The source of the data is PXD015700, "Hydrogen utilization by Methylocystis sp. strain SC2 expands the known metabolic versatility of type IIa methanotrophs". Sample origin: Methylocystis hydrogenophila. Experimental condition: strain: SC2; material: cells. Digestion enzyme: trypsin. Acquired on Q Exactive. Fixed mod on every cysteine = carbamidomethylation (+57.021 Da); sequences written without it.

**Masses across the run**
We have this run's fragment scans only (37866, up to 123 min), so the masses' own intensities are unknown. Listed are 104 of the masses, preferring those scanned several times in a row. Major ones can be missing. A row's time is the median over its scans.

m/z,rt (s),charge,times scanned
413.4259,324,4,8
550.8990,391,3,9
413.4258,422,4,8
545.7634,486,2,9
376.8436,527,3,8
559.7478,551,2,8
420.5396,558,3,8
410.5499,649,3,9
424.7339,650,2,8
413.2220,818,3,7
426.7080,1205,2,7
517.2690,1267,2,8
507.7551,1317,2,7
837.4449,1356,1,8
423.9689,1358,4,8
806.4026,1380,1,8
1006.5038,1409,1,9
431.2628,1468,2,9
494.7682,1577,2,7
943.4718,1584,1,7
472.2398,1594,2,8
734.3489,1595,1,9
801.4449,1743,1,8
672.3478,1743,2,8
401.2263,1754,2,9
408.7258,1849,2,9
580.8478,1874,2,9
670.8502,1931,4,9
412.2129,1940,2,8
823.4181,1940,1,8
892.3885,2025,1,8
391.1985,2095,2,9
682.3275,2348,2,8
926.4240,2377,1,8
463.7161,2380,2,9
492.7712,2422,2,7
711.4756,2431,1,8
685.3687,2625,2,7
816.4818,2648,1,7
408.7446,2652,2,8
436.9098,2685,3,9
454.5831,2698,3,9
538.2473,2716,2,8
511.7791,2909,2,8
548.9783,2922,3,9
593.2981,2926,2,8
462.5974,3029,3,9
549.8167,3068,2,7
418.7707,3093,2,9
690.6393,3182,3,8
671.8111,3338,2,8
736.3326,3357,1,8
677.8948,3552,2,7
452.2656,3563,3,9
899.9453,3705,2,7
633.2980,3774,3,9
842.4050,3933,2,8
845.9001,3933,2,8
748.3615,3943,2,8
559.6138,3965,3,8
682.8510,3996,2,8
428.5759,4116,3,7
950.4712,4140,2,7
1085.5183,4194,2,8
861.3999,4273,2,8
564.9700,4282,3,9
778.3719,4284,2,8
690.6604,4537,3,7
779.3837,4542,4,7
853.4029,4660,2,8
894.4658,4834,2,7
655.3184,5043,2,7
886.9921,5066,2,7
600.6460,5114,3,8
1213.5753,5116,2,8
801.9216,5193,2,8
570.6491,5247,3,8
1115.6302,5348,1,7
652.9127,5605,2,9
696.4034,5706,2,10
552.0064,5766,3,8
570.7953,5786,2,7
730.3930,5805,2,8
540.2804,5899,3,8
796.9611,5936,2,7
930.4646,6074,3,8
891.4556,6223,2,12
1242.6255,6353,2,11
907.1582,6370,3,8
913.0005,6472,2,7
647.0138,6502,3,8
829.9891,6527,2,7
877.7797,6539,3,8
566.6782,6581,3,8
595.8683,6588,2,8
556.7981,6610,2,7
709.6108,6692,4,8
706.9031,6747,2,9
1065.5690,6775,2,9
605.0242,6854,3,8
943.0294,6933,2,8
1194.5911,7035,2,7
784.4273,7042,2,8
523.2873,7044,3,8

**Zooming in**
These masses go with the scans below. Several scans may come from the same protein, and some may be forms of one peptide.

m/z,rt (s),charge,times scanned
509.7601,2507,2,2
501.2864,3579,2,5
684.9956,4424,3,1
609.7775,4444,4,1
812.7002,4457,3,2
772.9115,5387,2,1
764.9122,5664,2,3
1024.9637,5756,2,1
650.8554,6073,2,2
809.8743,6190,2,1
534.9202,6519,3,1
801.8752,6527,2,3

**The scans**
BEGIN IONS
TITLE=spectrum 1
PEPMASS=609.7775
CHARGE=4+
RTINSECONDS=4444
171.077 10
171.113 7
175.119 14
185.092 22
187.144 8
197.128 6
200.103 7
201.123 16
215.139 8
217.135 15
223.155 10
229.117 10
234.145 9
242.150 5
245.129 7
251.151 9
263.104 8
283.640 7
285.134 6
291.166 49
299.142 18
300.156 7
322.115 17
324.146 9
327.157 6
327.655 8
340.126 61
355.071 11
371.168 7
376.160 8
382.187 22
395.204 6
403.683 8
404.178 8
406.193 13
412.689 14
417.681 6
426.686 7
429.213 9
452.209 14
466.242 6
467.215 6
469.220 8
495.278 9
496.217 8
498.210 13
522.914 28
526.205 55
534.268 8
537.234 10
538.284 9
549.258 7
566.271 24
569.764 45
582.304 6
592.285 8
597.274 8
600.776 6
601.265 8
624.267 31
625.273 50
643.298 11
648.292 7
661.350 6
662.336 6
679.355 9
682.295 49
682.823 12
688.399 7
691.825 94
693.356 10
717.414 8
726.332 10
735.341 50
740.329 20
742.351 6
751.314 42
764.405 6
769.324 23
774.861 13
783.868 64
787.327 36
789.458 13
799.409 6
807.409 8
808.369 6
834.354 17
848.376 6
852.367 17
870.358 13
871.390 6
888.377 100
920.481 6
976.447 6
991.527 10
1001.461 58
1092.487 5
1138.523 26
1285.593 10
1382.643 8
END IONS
Annotation:
int. PS: 185.092
int. IT-CO: 187.144
int. IT-H2O: 197.128
int. IT: 215.139
int. PF-CO: 217.135
int. HI-CO: 223.155
y2: 234.145
int. PF: 245.129
int. HI: 251.151
int. FH: 285.134
y3: 291.166
b3-H2O: 322.115
int. HW: 324.146
b3: 340.126
b7-H2O^2+: 376.160
int. PFH: 382.187
y4: 406.193
b8-H2O^2+: 426.686
int. PSPF: 429.213
int. SPFH: 469.220
a4: 498.210
y14^3+: 522.914
b4: 526.205
y5: 537.234
int. PSPFH: 566.271
y10^2+: 569.764
y6: 624.267
b5: 625.273
y11^2+: 643.298
int. PSPFHI: 679.355
b6: 682.295
y12-H2O^2+: 682.823
y12^2+: 691.825
y13-H2O^2+: 726.332
y13^2+: 735.341
b7-H2O: 751.314
b7: 769.324
b14^2+: 774.861
y14^2+: 783.868
y7: 787.327
b8-H2O: 852.367
y8: 888.377
y9: 1001.461
y10: 1138.523
y11: 1285.593
y12: 1382.643
Interpretation: DSHWVGSTPSPFHITYSMDGSK (firm, 99%)

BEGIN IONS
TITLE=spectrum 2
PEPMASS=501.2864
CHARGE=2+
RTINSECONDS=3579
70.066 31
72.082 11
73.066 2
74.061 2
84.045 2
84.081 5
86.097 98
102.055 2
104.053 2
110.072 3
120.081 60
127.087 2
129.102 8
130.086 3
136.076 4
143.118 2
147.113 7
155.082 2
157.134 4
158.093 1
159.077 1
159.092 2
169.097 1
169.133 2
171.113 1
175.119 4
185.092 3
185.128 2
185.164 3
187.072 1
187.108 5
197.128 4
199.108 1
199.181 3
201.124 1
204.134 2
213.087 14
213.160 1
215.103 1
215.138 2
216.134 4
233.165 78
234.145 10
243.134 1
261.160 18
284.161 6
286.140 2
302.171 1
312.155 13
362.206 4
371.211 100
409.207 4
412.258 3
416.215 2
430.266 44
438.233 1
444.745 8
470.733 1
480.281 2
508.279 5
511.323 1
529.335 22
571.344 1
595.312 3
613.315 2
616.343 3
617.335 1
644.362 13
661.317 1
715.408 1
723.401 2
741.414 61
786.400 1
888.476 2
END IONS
Annotation:
immonium P: 70.066
immonium V: 72.082
immonium K-NH3: 84.081
immonium L/I: 86.097
immonium F: 120.081
y1-H2O: 129.102
y1-NH3: 130.086
y1: 147.113
int. VS-H2O: 169.097
int. VP-CO: 169.133
int. PD-CO: 185.092
int. VS: 187.108
int. VP: 197.128
int. PD: 213.087
int. DV: 215.103
y2-H2O: 216.134
a2: 233.165
y2: 234.145
b2: 261.160
int. PVS: 284.161
int. PDV: 312.155
y7-H2O^2+: 362.206
y7^2+: 371.211
int. PDVP: 409.207
y4-H2O: 412.258
y4: 430.266
y8^2+: 444.745
int. PDVPV: 508.279
y5-H2O: 511.323
y5: 529.335
int. PDVPVS: 595.312
y6: 644.362
y7-H2O: 723.401
y7: 741.414
y8: 888.476
Interpretation: IFPDVPVSK (firm, 99%)

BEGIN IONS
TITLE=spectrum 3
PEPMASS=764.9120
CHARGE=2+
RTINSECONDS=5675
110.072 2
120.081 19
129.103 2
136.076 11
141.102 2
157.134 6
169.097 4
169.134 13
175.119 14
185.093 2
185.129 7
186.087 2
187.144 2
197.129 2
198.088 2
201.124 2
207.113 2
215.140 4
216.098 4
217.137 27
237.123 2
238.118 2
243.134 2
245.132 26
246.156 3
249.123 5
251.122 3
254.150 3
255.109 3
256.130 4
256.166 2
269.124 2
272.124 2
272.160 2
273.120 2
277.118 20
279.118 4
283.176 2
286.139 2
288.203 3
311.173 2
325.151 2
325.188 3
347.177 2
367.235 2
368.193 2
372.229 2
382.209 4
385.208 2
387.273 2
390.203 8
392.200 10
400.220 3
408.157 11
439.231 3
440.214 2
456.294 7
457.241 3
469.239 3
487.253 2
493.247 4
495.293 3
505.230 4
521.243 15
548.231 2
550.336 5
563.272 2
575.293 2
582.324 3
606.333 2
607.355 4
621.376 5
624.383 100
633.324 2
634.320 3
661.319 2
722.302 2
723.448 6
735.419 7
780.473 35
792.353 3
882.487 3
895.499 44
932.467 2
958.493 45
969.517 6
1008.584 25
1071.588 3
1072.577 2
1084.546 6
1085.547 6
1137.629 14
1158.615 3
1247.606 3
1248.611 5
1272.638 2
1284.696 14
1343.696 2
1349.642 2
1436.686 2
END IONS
Annotation:
immonium F: 120.081
int. PA-CO: 141.102
int. IA-CO: 157.134
int. PA: 169.097
int. VP-CO: 169.134
y1: 175.119
int. IA: 185.129
int. VP: 197.129
int. EI-CO: 215.140
a2: 217.137
int. EI: 243.134
b2: 245.132
y2: 246.156
int. FE-CO: 249.123
int. MF-CO: 251.122
int. GVP: 254.150
int. DGV: 272.124
int. FE: 277.118
int. MF: 279.118
int. IDG: 286.139
int. GVPA: 325.188
int. IDGV: 385.208
int. FEI: 390.203
b3: 392.200
int. MFE: 408.157
y4: 456.294
a4: 493.247
int. FEID: 505.230
b4: 521.243
y6-NH3: 607.355
y6: 624.383
y7: 723.448
y8: 780.473
y9: 895.499
y10: 1008.584
y11: 1137.629
y12: 1284.696
Interpretation: IMFEIDGVPAPIAR (firm, 99%)

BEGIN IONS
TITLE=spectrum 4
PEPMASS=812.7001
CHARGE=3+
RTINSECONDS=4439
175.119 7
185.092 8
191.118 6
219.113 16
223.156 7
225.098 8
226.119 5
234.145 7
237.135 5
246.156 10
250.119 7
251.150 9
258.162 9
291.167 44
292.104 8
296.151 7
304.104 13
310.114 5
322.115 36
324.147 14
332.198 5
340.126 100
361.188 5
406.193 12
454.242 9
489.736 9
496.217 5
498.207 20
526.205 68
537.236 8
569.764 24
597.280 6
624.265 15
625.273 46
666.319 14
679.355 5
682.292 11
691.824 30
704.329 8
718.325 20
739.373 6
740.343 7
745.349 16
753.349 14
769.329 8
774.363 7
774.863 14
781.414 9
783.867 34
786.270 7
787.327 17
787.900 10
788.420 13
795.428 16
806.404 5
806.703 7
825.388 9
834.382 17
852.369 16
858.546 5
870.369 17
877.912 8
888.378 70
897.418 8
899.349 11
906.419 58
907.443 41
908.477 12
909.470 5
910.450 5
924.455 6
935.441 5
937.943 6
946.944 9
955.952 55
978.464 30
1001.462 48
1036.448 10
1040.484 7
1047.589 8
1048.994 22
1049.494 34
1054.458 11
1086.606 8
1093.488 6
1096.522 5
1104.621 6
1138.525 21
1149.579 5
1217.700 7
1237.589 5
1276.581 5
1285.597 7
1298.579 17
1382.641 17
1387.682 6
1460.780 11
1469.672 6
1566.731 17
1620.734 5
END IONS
Same neutral mass as scan 1, at another charge and at about the same time. Shared peaks include that scan's y8, y9, y10, y10^2+, y11, y12, y12^2+ and y14^2+.
Annotation:
int. PS: 185.092
int. HI-CO: 223.156
int. SH: 225.098
y2: 234.145
int. HI: 251.150
y3: 291.167
int. HW-CO: 296.151
b3-H2O: 322.115
int. HW: 324.147
b3: 340.126
y4: 406.193
a4: 498.207
b4: 526.205
y5: 537.236
y10^2+: 569.764
a5: 597.280
y6: 624.265
b5: 625.273
int. PSPFHI: 679.355
b6: 682.292
y12^2+: 691.824
b13^2+: 718.325
y20^3+: 745.349
b7: 769.329
y21^3+: 774.363
b14^2+: 774.863
y14^2+: 783.867
y7: 787.327
parent-H2O^3+: 806.703
b15^2+: 825.388
y15^2+: 834.382
b8-H2O: 852.369
b8: 870.369
y16^2+: 877.912
y8: 888.378
y17-H2O^2+: 897.418
y17^2+: 906.419
y18-H2O^2+: 946.944
y18^2+: 955.952
y9: 1001.462
b10-H2O: 1036.448
y19-NH3^2+: 1040.484
y19^2+: 1048.994
y19^2+ 13C: 1049.494
b10: 1054.458
y10: 1138.525
y11: 1285.597
b12: 1298.579
y12: 1382.641
y13: 1469.672
y14: 1566.731
Interpretation: DSHWVGSTPSPFHITYSMDGSK (firm, 99%)

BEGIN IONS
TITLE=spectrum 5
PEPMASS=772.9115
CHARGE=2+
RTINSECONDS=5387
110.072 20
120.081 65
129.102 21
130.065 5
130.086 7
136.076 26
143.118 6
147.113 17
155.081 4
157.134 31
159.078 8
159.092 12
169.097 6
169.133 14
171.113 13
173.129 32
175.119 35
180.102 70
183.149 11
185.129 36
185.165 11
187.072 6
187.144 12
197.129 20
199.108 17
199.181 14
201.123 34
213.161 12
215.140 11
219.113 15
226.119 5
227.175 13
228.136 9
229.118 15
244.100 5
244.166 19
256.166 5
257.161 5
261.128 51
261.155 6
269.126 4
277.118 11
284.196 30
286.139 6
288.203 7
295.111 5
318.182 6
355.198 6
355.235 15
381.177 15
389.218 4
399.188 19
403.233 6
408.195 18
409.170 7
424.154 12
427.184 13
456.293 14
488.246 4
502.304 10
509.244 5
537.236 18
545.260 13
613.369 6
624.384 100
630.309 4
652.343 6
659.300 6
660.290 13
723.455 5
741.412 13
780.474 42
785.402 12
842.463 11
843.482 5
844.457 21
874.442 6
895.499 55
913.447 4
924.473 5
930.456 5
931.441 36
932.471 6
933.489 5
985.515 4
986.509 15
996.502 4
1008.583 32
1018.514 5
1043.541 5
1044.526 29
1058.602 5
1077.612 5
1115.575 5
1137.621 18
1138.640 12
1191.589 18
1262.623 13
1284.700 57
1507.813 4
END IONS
Against scan 3, this peptide measures about 16.00 Da heavier. Shared peaks include scan 3's y4, y6, y7, y8, y9, y10, y11 and y12. Shifted by that mass: that scan's b2 to 261.128, b3 to 408.195, b4 to 537.236.
Annotation:
immonium F: 120.081
y1: 175.119
b2-CH4SO: 197.129
b2: 261.128
int. IDG: 286.139
b3: 408.195
int. M[Oxidation]FE: 424.154
y4: 456.293
a4: 509.244
b4: 537.236
y6: 624.384
y7: 723.455
y8: 780.474
y9: 895.499
y10: 1008.583
y11: 1137.621
y12: 1284.700
Interpretation: IM[Oxidation]FEIDGVPAPIAR (firm, 99%)

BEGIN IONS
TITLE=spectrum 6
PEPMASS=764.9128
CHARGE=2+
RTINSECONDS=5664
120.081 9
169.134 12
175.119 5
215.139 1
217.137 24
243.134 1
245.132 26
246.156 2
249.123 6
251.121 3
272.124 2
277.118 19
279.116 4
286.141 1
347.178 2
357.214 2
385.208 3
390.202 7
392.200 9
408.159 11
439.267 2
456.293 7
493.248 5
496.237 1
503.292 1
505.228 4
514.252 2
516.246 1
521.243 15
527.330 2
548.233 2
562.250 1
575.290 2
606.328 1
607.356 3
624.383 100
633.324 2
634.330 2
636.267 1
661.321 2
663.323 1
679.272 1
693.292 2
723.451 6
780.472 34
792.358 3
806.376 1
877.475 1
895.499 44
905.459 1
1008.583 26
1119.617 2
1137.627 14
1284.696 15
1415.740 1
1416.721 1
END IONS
The same precursor as scan 3 and at about the same time. Shared peaks include that scan's y4, y6, y7, y8, y9, y10, y11 and y12.
Annotation:
immonium F: 120.081
y1: 175.119
int. EI-CO: 215.139
a2: 217.137
int. EI: 243.134
b2: 245.132
y2: 246.156
int. FE-CO: 249.123
int. MF-CO: 251.121
int. DGV: 272.124
int. FE: 277.118
int. MF: 279.116
int. IDG: 286.141
int. IDGV: 385.208
int. FEI: 390.202
b3: 392.200
int. MFE: 408.159
y4-NH3: 439.267
y4: 456.293
a4: 493.248
int. FEID: 505.228
b4: 521.243
y5: 527.330
a5: 606.328
y6-NH3: 607.356
y6: 624.383
b5: 634.330
y7: 723.451
y8: 780.472
b7: 806.376
y9: 895.499
y10: 1008.583
y11-H2O: 1119.617
y11: 1137.627
y12: 1284.696
y13: 1415.740
Interpretation: IMFEIDGVPAPIAR (firm, 99%)

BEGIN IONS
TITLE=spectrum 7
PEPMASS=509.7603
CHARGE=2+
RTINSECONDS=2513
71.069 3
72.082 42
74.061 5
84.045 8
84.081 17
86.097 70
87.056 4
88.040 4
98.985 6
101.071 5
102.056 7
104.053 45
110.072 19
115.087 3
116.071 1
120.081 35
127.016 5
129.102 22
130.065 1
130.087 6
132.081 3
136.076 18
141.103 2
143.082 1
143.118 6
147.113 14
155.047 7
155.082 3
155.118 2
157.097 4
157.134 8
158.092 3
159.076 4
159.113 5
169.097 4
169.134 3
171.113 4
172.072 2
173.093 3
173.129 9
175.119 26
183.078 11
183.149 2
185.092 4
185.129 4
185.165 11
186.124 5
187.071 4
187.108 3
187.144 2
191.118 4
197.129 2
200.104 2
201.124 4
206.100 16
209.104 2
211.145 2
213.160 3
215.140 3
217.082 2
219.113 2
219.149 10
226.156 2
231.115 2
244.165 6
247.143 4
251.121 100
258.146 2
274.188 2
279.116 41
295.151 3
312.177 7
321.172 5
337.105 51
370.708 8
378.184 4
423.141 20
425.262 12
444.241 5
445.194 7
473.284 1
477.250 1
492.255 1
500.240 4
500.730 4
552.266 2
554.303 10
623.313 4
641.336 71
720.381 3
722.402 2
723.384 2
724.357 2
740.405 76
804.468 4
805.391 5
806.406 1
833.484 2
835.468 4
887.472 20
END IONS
Annotation:
immonium V: 72.082
immonium E-H2O: 84.045
immonium L/I: 86.097
immonium E: 102.056
immonium M: 104.053
immonium H: 110.072
immonium F: 120.081
y1-NH3: 158.092
int. VS-CO: 159.113
int. VS-H2O: 169.097
y1: 175.119
int. VS: 187.108
int. SE: 217.082
int. FV-CO: 219.149
int. FV: 247.143
a2: 251.121
b2: 279.116
y2-NH3: 295.151
y2: 312.177
y5^2+: 321.172
y6^2+: 370.708
b3: 378.184
y3: 425.262
y7^2+: 444.241
y4: 554.303
y5: 641.336
y6-NH3: 723.384
y6: 740.405
y7: 887.472
Interpretation: MFVSELHR (firm, 99%)

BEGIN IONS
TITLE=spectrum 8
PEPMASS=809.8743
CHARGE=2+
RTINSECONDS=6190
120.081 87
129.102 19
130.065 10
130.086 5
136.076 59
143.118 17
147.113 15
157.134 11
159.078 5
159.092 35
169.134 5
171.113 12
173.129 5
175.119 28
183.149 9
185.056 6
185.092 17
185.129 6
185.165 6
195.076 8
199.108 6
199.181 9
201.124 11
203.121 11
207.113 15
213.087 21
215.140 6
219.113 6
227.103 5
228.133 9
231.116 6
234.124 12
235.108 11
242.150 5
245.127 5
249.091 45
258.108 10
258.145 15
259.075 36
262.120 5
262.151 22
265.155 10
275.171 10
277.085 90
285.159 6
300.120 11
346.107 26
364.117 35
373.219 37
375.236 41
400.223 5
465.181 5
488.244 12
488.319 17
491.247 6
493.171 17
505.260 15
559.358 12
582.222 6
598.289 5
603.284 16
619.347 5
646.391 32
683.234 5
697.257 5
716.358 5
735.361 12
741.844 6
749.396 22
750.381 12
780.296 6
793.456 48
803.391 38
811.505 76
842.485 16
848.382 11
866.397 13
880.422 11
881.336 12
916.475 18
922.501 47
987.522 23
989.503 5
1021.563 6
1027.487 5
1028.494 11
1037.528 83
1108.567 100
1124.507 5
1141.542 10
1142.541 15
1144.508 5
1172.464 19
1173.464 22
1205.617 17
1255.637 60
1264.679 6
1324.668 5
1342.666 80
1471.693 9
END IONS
Annotation:
immonium F: 120.081
int. AI-CO: 157.134
int. SA: 159.078
int. LS-CO: 173.129
y1: 175.119
int. AI: 185.129
int. LS: 201.124
int. SF-CO: 207.113
b2-CH4SO: 213.087
int. FA: 219.113
int. SF: 235.108
y2-NH3: 245.127
a2: 249.091
b2-H2O: 259.075
y2: 262.151
b2: 277.085
b3-CH4SO: 300.120
b3-H2O: 346.107
b3: 364.117
y3: 375.236
y4: 488.319
b4-H2O: 493.171
y5: 559.358
b5: 582.222
y6: 646.391
b6: 697.257
y7: 793.456
y8: 922.501
y9: 1037.528
y10: 1108.567
y11: 1255.637
y12-H2O: 1324.668
y12: 1342.666
y13: 1471.693
Interpretation: M[Oxidation]ESFADEFSAILSR (firm, 99%)

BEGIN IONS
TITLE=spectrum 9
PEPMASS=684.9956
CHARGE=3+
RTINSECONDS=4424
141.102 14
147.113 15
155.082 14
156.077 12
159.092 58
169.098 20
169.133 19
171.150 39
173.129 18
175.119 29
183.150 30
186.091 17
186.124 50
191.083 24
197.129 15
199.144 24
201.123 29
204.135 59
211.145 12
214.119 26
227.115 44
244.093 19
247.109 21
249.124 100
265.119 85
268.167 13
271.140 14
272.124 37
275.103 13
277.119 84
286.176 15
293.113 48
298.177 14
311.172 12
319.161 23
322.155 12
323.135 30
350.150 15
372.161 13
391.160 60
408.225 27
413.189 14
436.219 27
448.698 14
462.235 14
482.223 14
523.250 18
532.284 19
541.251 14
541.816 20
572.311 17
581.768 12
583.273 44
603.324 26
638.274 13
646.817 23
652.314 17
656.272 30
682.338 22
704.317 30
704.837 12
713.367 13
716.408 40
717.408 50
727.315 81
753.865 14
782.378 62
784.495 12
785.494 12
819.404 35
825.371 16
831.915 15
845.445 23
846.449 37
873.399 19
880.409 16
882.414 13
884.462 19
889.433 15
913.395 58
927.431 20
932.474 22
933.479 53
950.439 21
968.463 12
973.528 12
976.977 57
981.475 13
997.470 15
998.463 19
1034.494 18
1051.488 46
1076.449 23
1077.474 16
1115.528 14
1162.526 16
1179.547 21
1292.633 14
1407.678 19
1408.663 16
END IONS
Annotation:
y1: 147.113
y2-H2O: 186.124
y2: 204.135
a2: 249.124
int. NVG: 271.140
int. GVD: 272.124
b2: 277.119
y3: 319.161
b3: 391.160
y4: 482.223
y10-NH3^2+: 581.768
y5: 583.273
y11^2+: 646.817
y6: 682.338
y13^2+: 753.865
y14^2+: 782.378
y7: 819.404
y15^2+: 831.915
y8: 950.439
y9: 1051.488
y10-NH3: 1162.526
y10: 1179.547
y11: 1292.633
Interpretation: FENVGVDLQTMHVTYDGK (firm, 99%)

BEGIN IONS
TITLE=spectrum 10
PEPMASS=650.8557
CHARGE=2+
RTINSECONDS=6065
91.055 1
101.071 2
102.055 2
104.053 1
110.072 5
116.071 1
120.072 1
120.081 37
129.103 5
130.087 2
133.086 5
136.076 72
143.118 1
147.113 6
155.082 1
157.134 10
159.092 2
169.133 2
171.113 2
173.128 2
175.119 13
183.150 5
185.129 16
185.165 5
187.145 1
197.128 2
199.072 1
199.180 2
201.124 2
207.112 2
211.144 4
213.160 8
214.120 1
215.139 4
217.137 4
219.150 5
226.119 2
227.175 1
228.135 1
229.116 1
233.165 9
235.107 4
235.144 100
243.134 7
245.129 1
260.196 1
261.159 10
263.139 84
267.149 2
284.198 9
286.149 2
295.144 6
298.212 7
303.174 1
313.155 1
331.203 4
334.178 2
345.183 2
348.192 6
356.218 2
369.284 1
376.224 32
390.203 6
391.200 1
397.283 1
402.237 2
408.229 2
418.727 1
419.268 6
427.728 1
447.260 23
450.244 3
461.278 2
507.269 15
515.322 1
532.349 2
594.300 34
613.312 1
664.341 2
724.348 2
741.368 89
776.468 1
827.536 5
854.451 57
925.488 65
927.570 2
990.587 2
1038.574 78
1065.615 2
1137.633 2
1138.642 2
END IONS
Annotation:
immonium Q: 101.071
immonium F: 120.081
immonium Y: 136.076
int. LA-CO: 157.134
y1: 175.119
int. LA: 185.129
int. VL-CO: 185.165
int. FS-CO: 207.112
int. VL: 213.160
int. IF-CO: 233.165
int. FS: 235.107
a2: 235.144
b2-H2O: 245.129
int. IF: 261.159
b2: 263.139
int. VLA: 284.198
y2-NH3: 286.149
int. LAI: 298.212
y2: 303.174
int. IFS: 348.192
b3: 376.224
int. VLAI: 397.283
y7-H2O^2+: 418.727
a4: 419.268
y7^2+: 427.728
b4: 447.260
y3: 450.244
y4: 507.269
y5: 594.300
y6-NH3: 724.348
y6: 741.368
y7: 854.451
y8: 925.488
y9: 1038.574
y10: 1137.633
y10 13C: 1138.642
Interpretation: YVLAIFSGFQR (firm, 99%)

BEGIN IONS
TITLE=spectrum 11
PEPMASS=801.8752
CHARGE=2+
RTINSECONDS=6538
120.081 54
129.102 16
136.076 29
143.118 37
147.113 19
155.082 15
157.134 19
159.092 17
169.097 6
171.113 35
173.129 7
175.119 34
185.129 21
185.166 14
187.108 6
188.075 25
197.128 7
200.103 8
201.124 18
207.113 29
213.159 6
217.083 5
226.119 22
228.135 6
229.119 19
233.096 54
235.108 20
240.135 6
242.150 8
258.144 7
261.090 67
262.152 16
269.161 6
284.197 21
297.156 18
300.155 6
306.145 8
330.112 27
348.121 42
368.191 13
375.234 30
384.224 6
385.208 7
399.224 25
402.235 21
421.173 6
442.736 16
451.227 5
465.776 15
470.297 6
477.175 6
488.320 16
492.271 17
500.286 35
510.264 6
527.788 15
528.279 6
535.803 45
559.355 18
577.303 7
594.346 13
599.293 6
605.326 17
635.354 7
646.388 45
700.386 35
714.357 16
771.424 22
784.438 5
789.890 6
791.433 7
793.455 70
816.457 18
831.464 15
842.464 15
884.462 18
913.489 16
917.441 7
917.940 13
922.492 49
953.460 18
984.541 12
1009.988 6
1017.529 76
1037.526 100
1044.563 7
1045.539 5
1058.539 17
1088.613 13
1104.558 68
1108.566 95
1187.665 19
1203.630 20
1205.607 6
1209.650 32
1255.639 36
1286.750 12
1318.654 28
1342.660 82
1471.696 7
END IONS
Relative to scan 8, this peptide measures about 16.00 Da lighter. Recurring here: scan 8's y6, y7, y8, y9, y10, y11, y12 and y13. Shifted by that mass: that scan's b2 to 261.090, b3 to 348.121.
Annotation:
immonium F: 120.081
y1: 175.119
a2: 233.096
b2: 261.090
y2: 262.152
int. SFA: 306.145
b3-H2O: 330.112
b3: 348.121
y3: 375.234
int. SFAD: 421.173
b4-H2O: 477.175
y4: 488.320
y9-H2O^2+: 510.264
y5: 559.355
y6: 646.388
y7: 793.455
y8: 922.492
y9: 1037.526
y10: 1108.566
y11: 1255.639
y12: 1342.660
y13: 1471.696
Interpretation: MESFADEFSAILSR (firm, 99%)

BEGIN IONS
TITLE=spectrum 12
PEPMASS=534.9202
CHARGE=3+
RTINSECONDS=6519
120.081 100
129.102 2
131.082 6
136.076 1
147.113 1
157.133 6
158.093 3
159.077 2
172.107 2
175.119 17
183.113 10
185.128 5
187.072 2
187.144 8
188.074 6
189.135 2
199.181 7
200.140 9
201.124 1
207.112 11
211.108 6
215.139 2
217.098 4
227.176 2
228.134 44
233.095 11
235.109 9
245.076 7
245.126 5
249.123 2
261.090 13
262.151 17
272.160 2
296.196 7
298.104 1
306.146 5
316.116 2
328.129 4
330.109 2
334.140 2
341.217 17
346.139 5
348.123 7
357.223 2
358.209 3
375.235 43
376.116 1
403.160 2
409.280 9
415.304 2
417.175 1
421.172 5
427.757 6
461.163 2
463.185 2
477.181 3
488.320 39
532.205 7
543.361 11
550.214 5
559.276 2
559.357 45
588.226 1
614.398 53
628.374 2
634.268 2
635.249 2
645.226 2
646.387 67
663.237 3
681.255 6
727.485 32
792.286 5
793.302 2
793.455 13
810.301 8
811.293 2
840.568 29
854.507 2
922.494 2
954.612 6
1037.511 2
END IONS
Same neutral mass as scan 11, at another charge and at about the same time. Recurring here: that scan's y1, y2, y3, y4, y5, y6, y7 and y8.
Annotation:
immonium F: 120.081
int. SA-CO: 131.082
int. AI-CO: 157.133
y1-NH3: 158.093
int. SA: 159.077
y1: 175.119
int. LS-H2O: 183.113
int. AI: 185.128
int. AD: 187.072
int. IL-CO: 199.181
int. LS: 201.124
int. SF-CO: 207.112
int. SF-H2O: 217.098
int. IL: 227.176
a2: 233.095
int. SF: 235.109
int. DE: 245.076
y2-NH3: 245.126
b2: 261.090
y2: 262.151
int. SAI: 272.160
int. ADE-H2O: 298.104
int. SFA: 306.146
int. ADE: 316.116
b3-H2O: 330.109
int. FAD: 334.140
b3: 348.123
y3-H2O: 357.223
y3-NH3: 358.209
y3: 375.235
int. SFAD: 421.172
int. FADE: 463.185
b4-H2O: 477.181
y4: 488.320
y5: 559.357
y6-H2O: 628.374
y6: 646.387
b6: 681.255
b7-H2O: 792.286
y7: 793.455
b7: 810.301
y8: 922.494
Interpretation: MESFADEFSAILSR (firm, 99%)

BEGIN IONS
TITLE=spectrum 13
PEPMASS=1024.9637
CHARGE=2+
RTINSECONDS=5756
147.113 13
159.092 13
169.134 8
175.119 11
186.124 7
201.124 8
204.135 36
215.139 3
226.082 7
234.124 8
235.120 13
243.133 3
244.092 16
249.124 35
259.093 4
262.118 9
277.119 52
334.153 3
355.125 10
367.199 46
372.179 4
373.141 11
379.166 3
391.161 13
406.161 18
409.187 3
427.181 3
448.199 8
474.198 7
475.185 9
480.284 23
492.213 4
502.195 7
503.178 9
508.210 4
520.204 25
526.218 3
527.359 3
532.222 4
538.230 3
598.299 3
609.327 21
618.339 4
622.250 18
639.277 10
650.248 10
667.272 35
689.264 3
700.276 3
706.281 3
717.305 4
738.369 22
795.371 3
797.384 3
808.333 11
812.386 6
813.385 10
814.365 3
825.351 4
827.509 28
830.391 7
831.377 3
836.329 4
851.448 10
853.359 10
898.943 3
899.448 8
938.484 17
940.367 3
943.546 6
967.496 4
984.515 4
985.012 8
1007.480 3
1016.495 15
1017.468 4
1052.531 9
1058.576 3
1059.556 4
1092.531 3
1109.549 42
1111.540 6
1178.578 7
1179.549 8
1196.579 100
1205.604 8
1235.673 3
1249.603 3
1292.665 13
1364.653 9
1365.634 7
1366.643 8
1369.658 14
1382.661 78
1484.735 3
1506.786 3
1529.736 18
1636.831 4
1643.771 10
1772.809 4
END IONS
Annotation:
y1: 147.113
immonium W: 159.092
y2-H2O: 186.124
int. SL: 201.124
y2: 204.135
int. LE-CO: 215.139
int. EN-H2O: 226.082
int. NF-CO: 234.124
int. LE: 243.133
int. EN: 244.092
a2: 249.124
int. EE: 259.093
int. NF: 262.118
b2: 277.119
int. FW: 334.153
y3: 367.199
int. LEE: 372.179
int. ENF: 391.161
b3: 406.161
int. NFW: 448.199
y4: 480.284
a4: 492.213
b4-H2O: 502.195
b4-NH3: 503.178
b4: 520.204
y5: 609.327
a5: 639.277
b5-NH3: 650.248
b5: 667.272
y6: 738.369
y14-H2O^2+: 813.385
b6-NH3: 836.329
y7: 851.448
b6: 853.359
y8: 938.484
y9: 1052.531
y10-NH3: 1092.531
y10: 1109.549
y11-H2O: 1178.578
y11-NH3: 1179.549
y11: 1196.579
y12-H2O: 1364.653
y12-NH3: 1365.634
y12-NH3 13C: 1366.643
y12: 1382.661
y13: 1529.736
y14: 1643.771
y15: 1772.809
Interpretation: FEENFWSGNSLEELYGK (firm, 99%)

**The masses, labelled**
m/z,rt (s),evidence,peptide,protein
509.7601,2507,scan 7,MFVSELHR,Methanethiol oxidase (A0ABX6ELE4)
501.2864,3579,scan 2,IFPDVPVSK,rplP
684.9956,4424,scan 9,FENVGVDLQTMHVTYDGK,Methanethiol oxidase (A0ABX6ELE4)
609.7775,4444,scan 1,DSHWVGSTPSPFHITYSMDGSK,Methanethiol oxidase (A0ABX6ELE4)
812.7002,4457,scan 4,DSHWVGSTPSPFHITYSMDGSK,Methanethiol oxidase (A0ABX6ELE4)
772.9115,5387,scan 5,IM[Oxidation]FEIDGVPAPIAR,rplP
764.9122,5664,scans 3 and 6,IMFEIDGVPAPIAR,rplP
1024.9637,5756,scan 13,FEENFWSGNSLEELYGK,tolQ
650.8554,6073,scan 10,YVLAIFSGFQR,Methanethiol oxidase (A0ABX6ELE4)
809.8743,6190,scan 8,M[Oxidation]ESFADEFSAILSR,tolQ
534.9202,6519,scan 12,MESFADEFSAILSR,tolQ
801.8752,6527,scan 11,MESFADEFSAILSR,tolQ

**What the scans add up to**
- Scans 1, 4, 7, 9 and 10: 4 peptides of Methanethiol oxidase (F7D13_07160, A0ABX6ELE4, Methylocystis rosea). These scans cover residues 391-420 and 441-469 of its 515 residues.
- Scans 2, 3, 5 and 6: 2 peptides of Large ribosomal subunit protein uL16 (rplP, A0A3G8M7B5, Methylocystis rosea). These scans cover residues 68-76 and 102-115 of its 137 residues.
- Scans 8, 11, 12 and 13: 2 peptides of Tol-Pal system protein TolQ (tolQ, A0ABX6EGM0, Methylocystis rosea). These scans cover residues 66-82 and 219-232 of its 247 residues.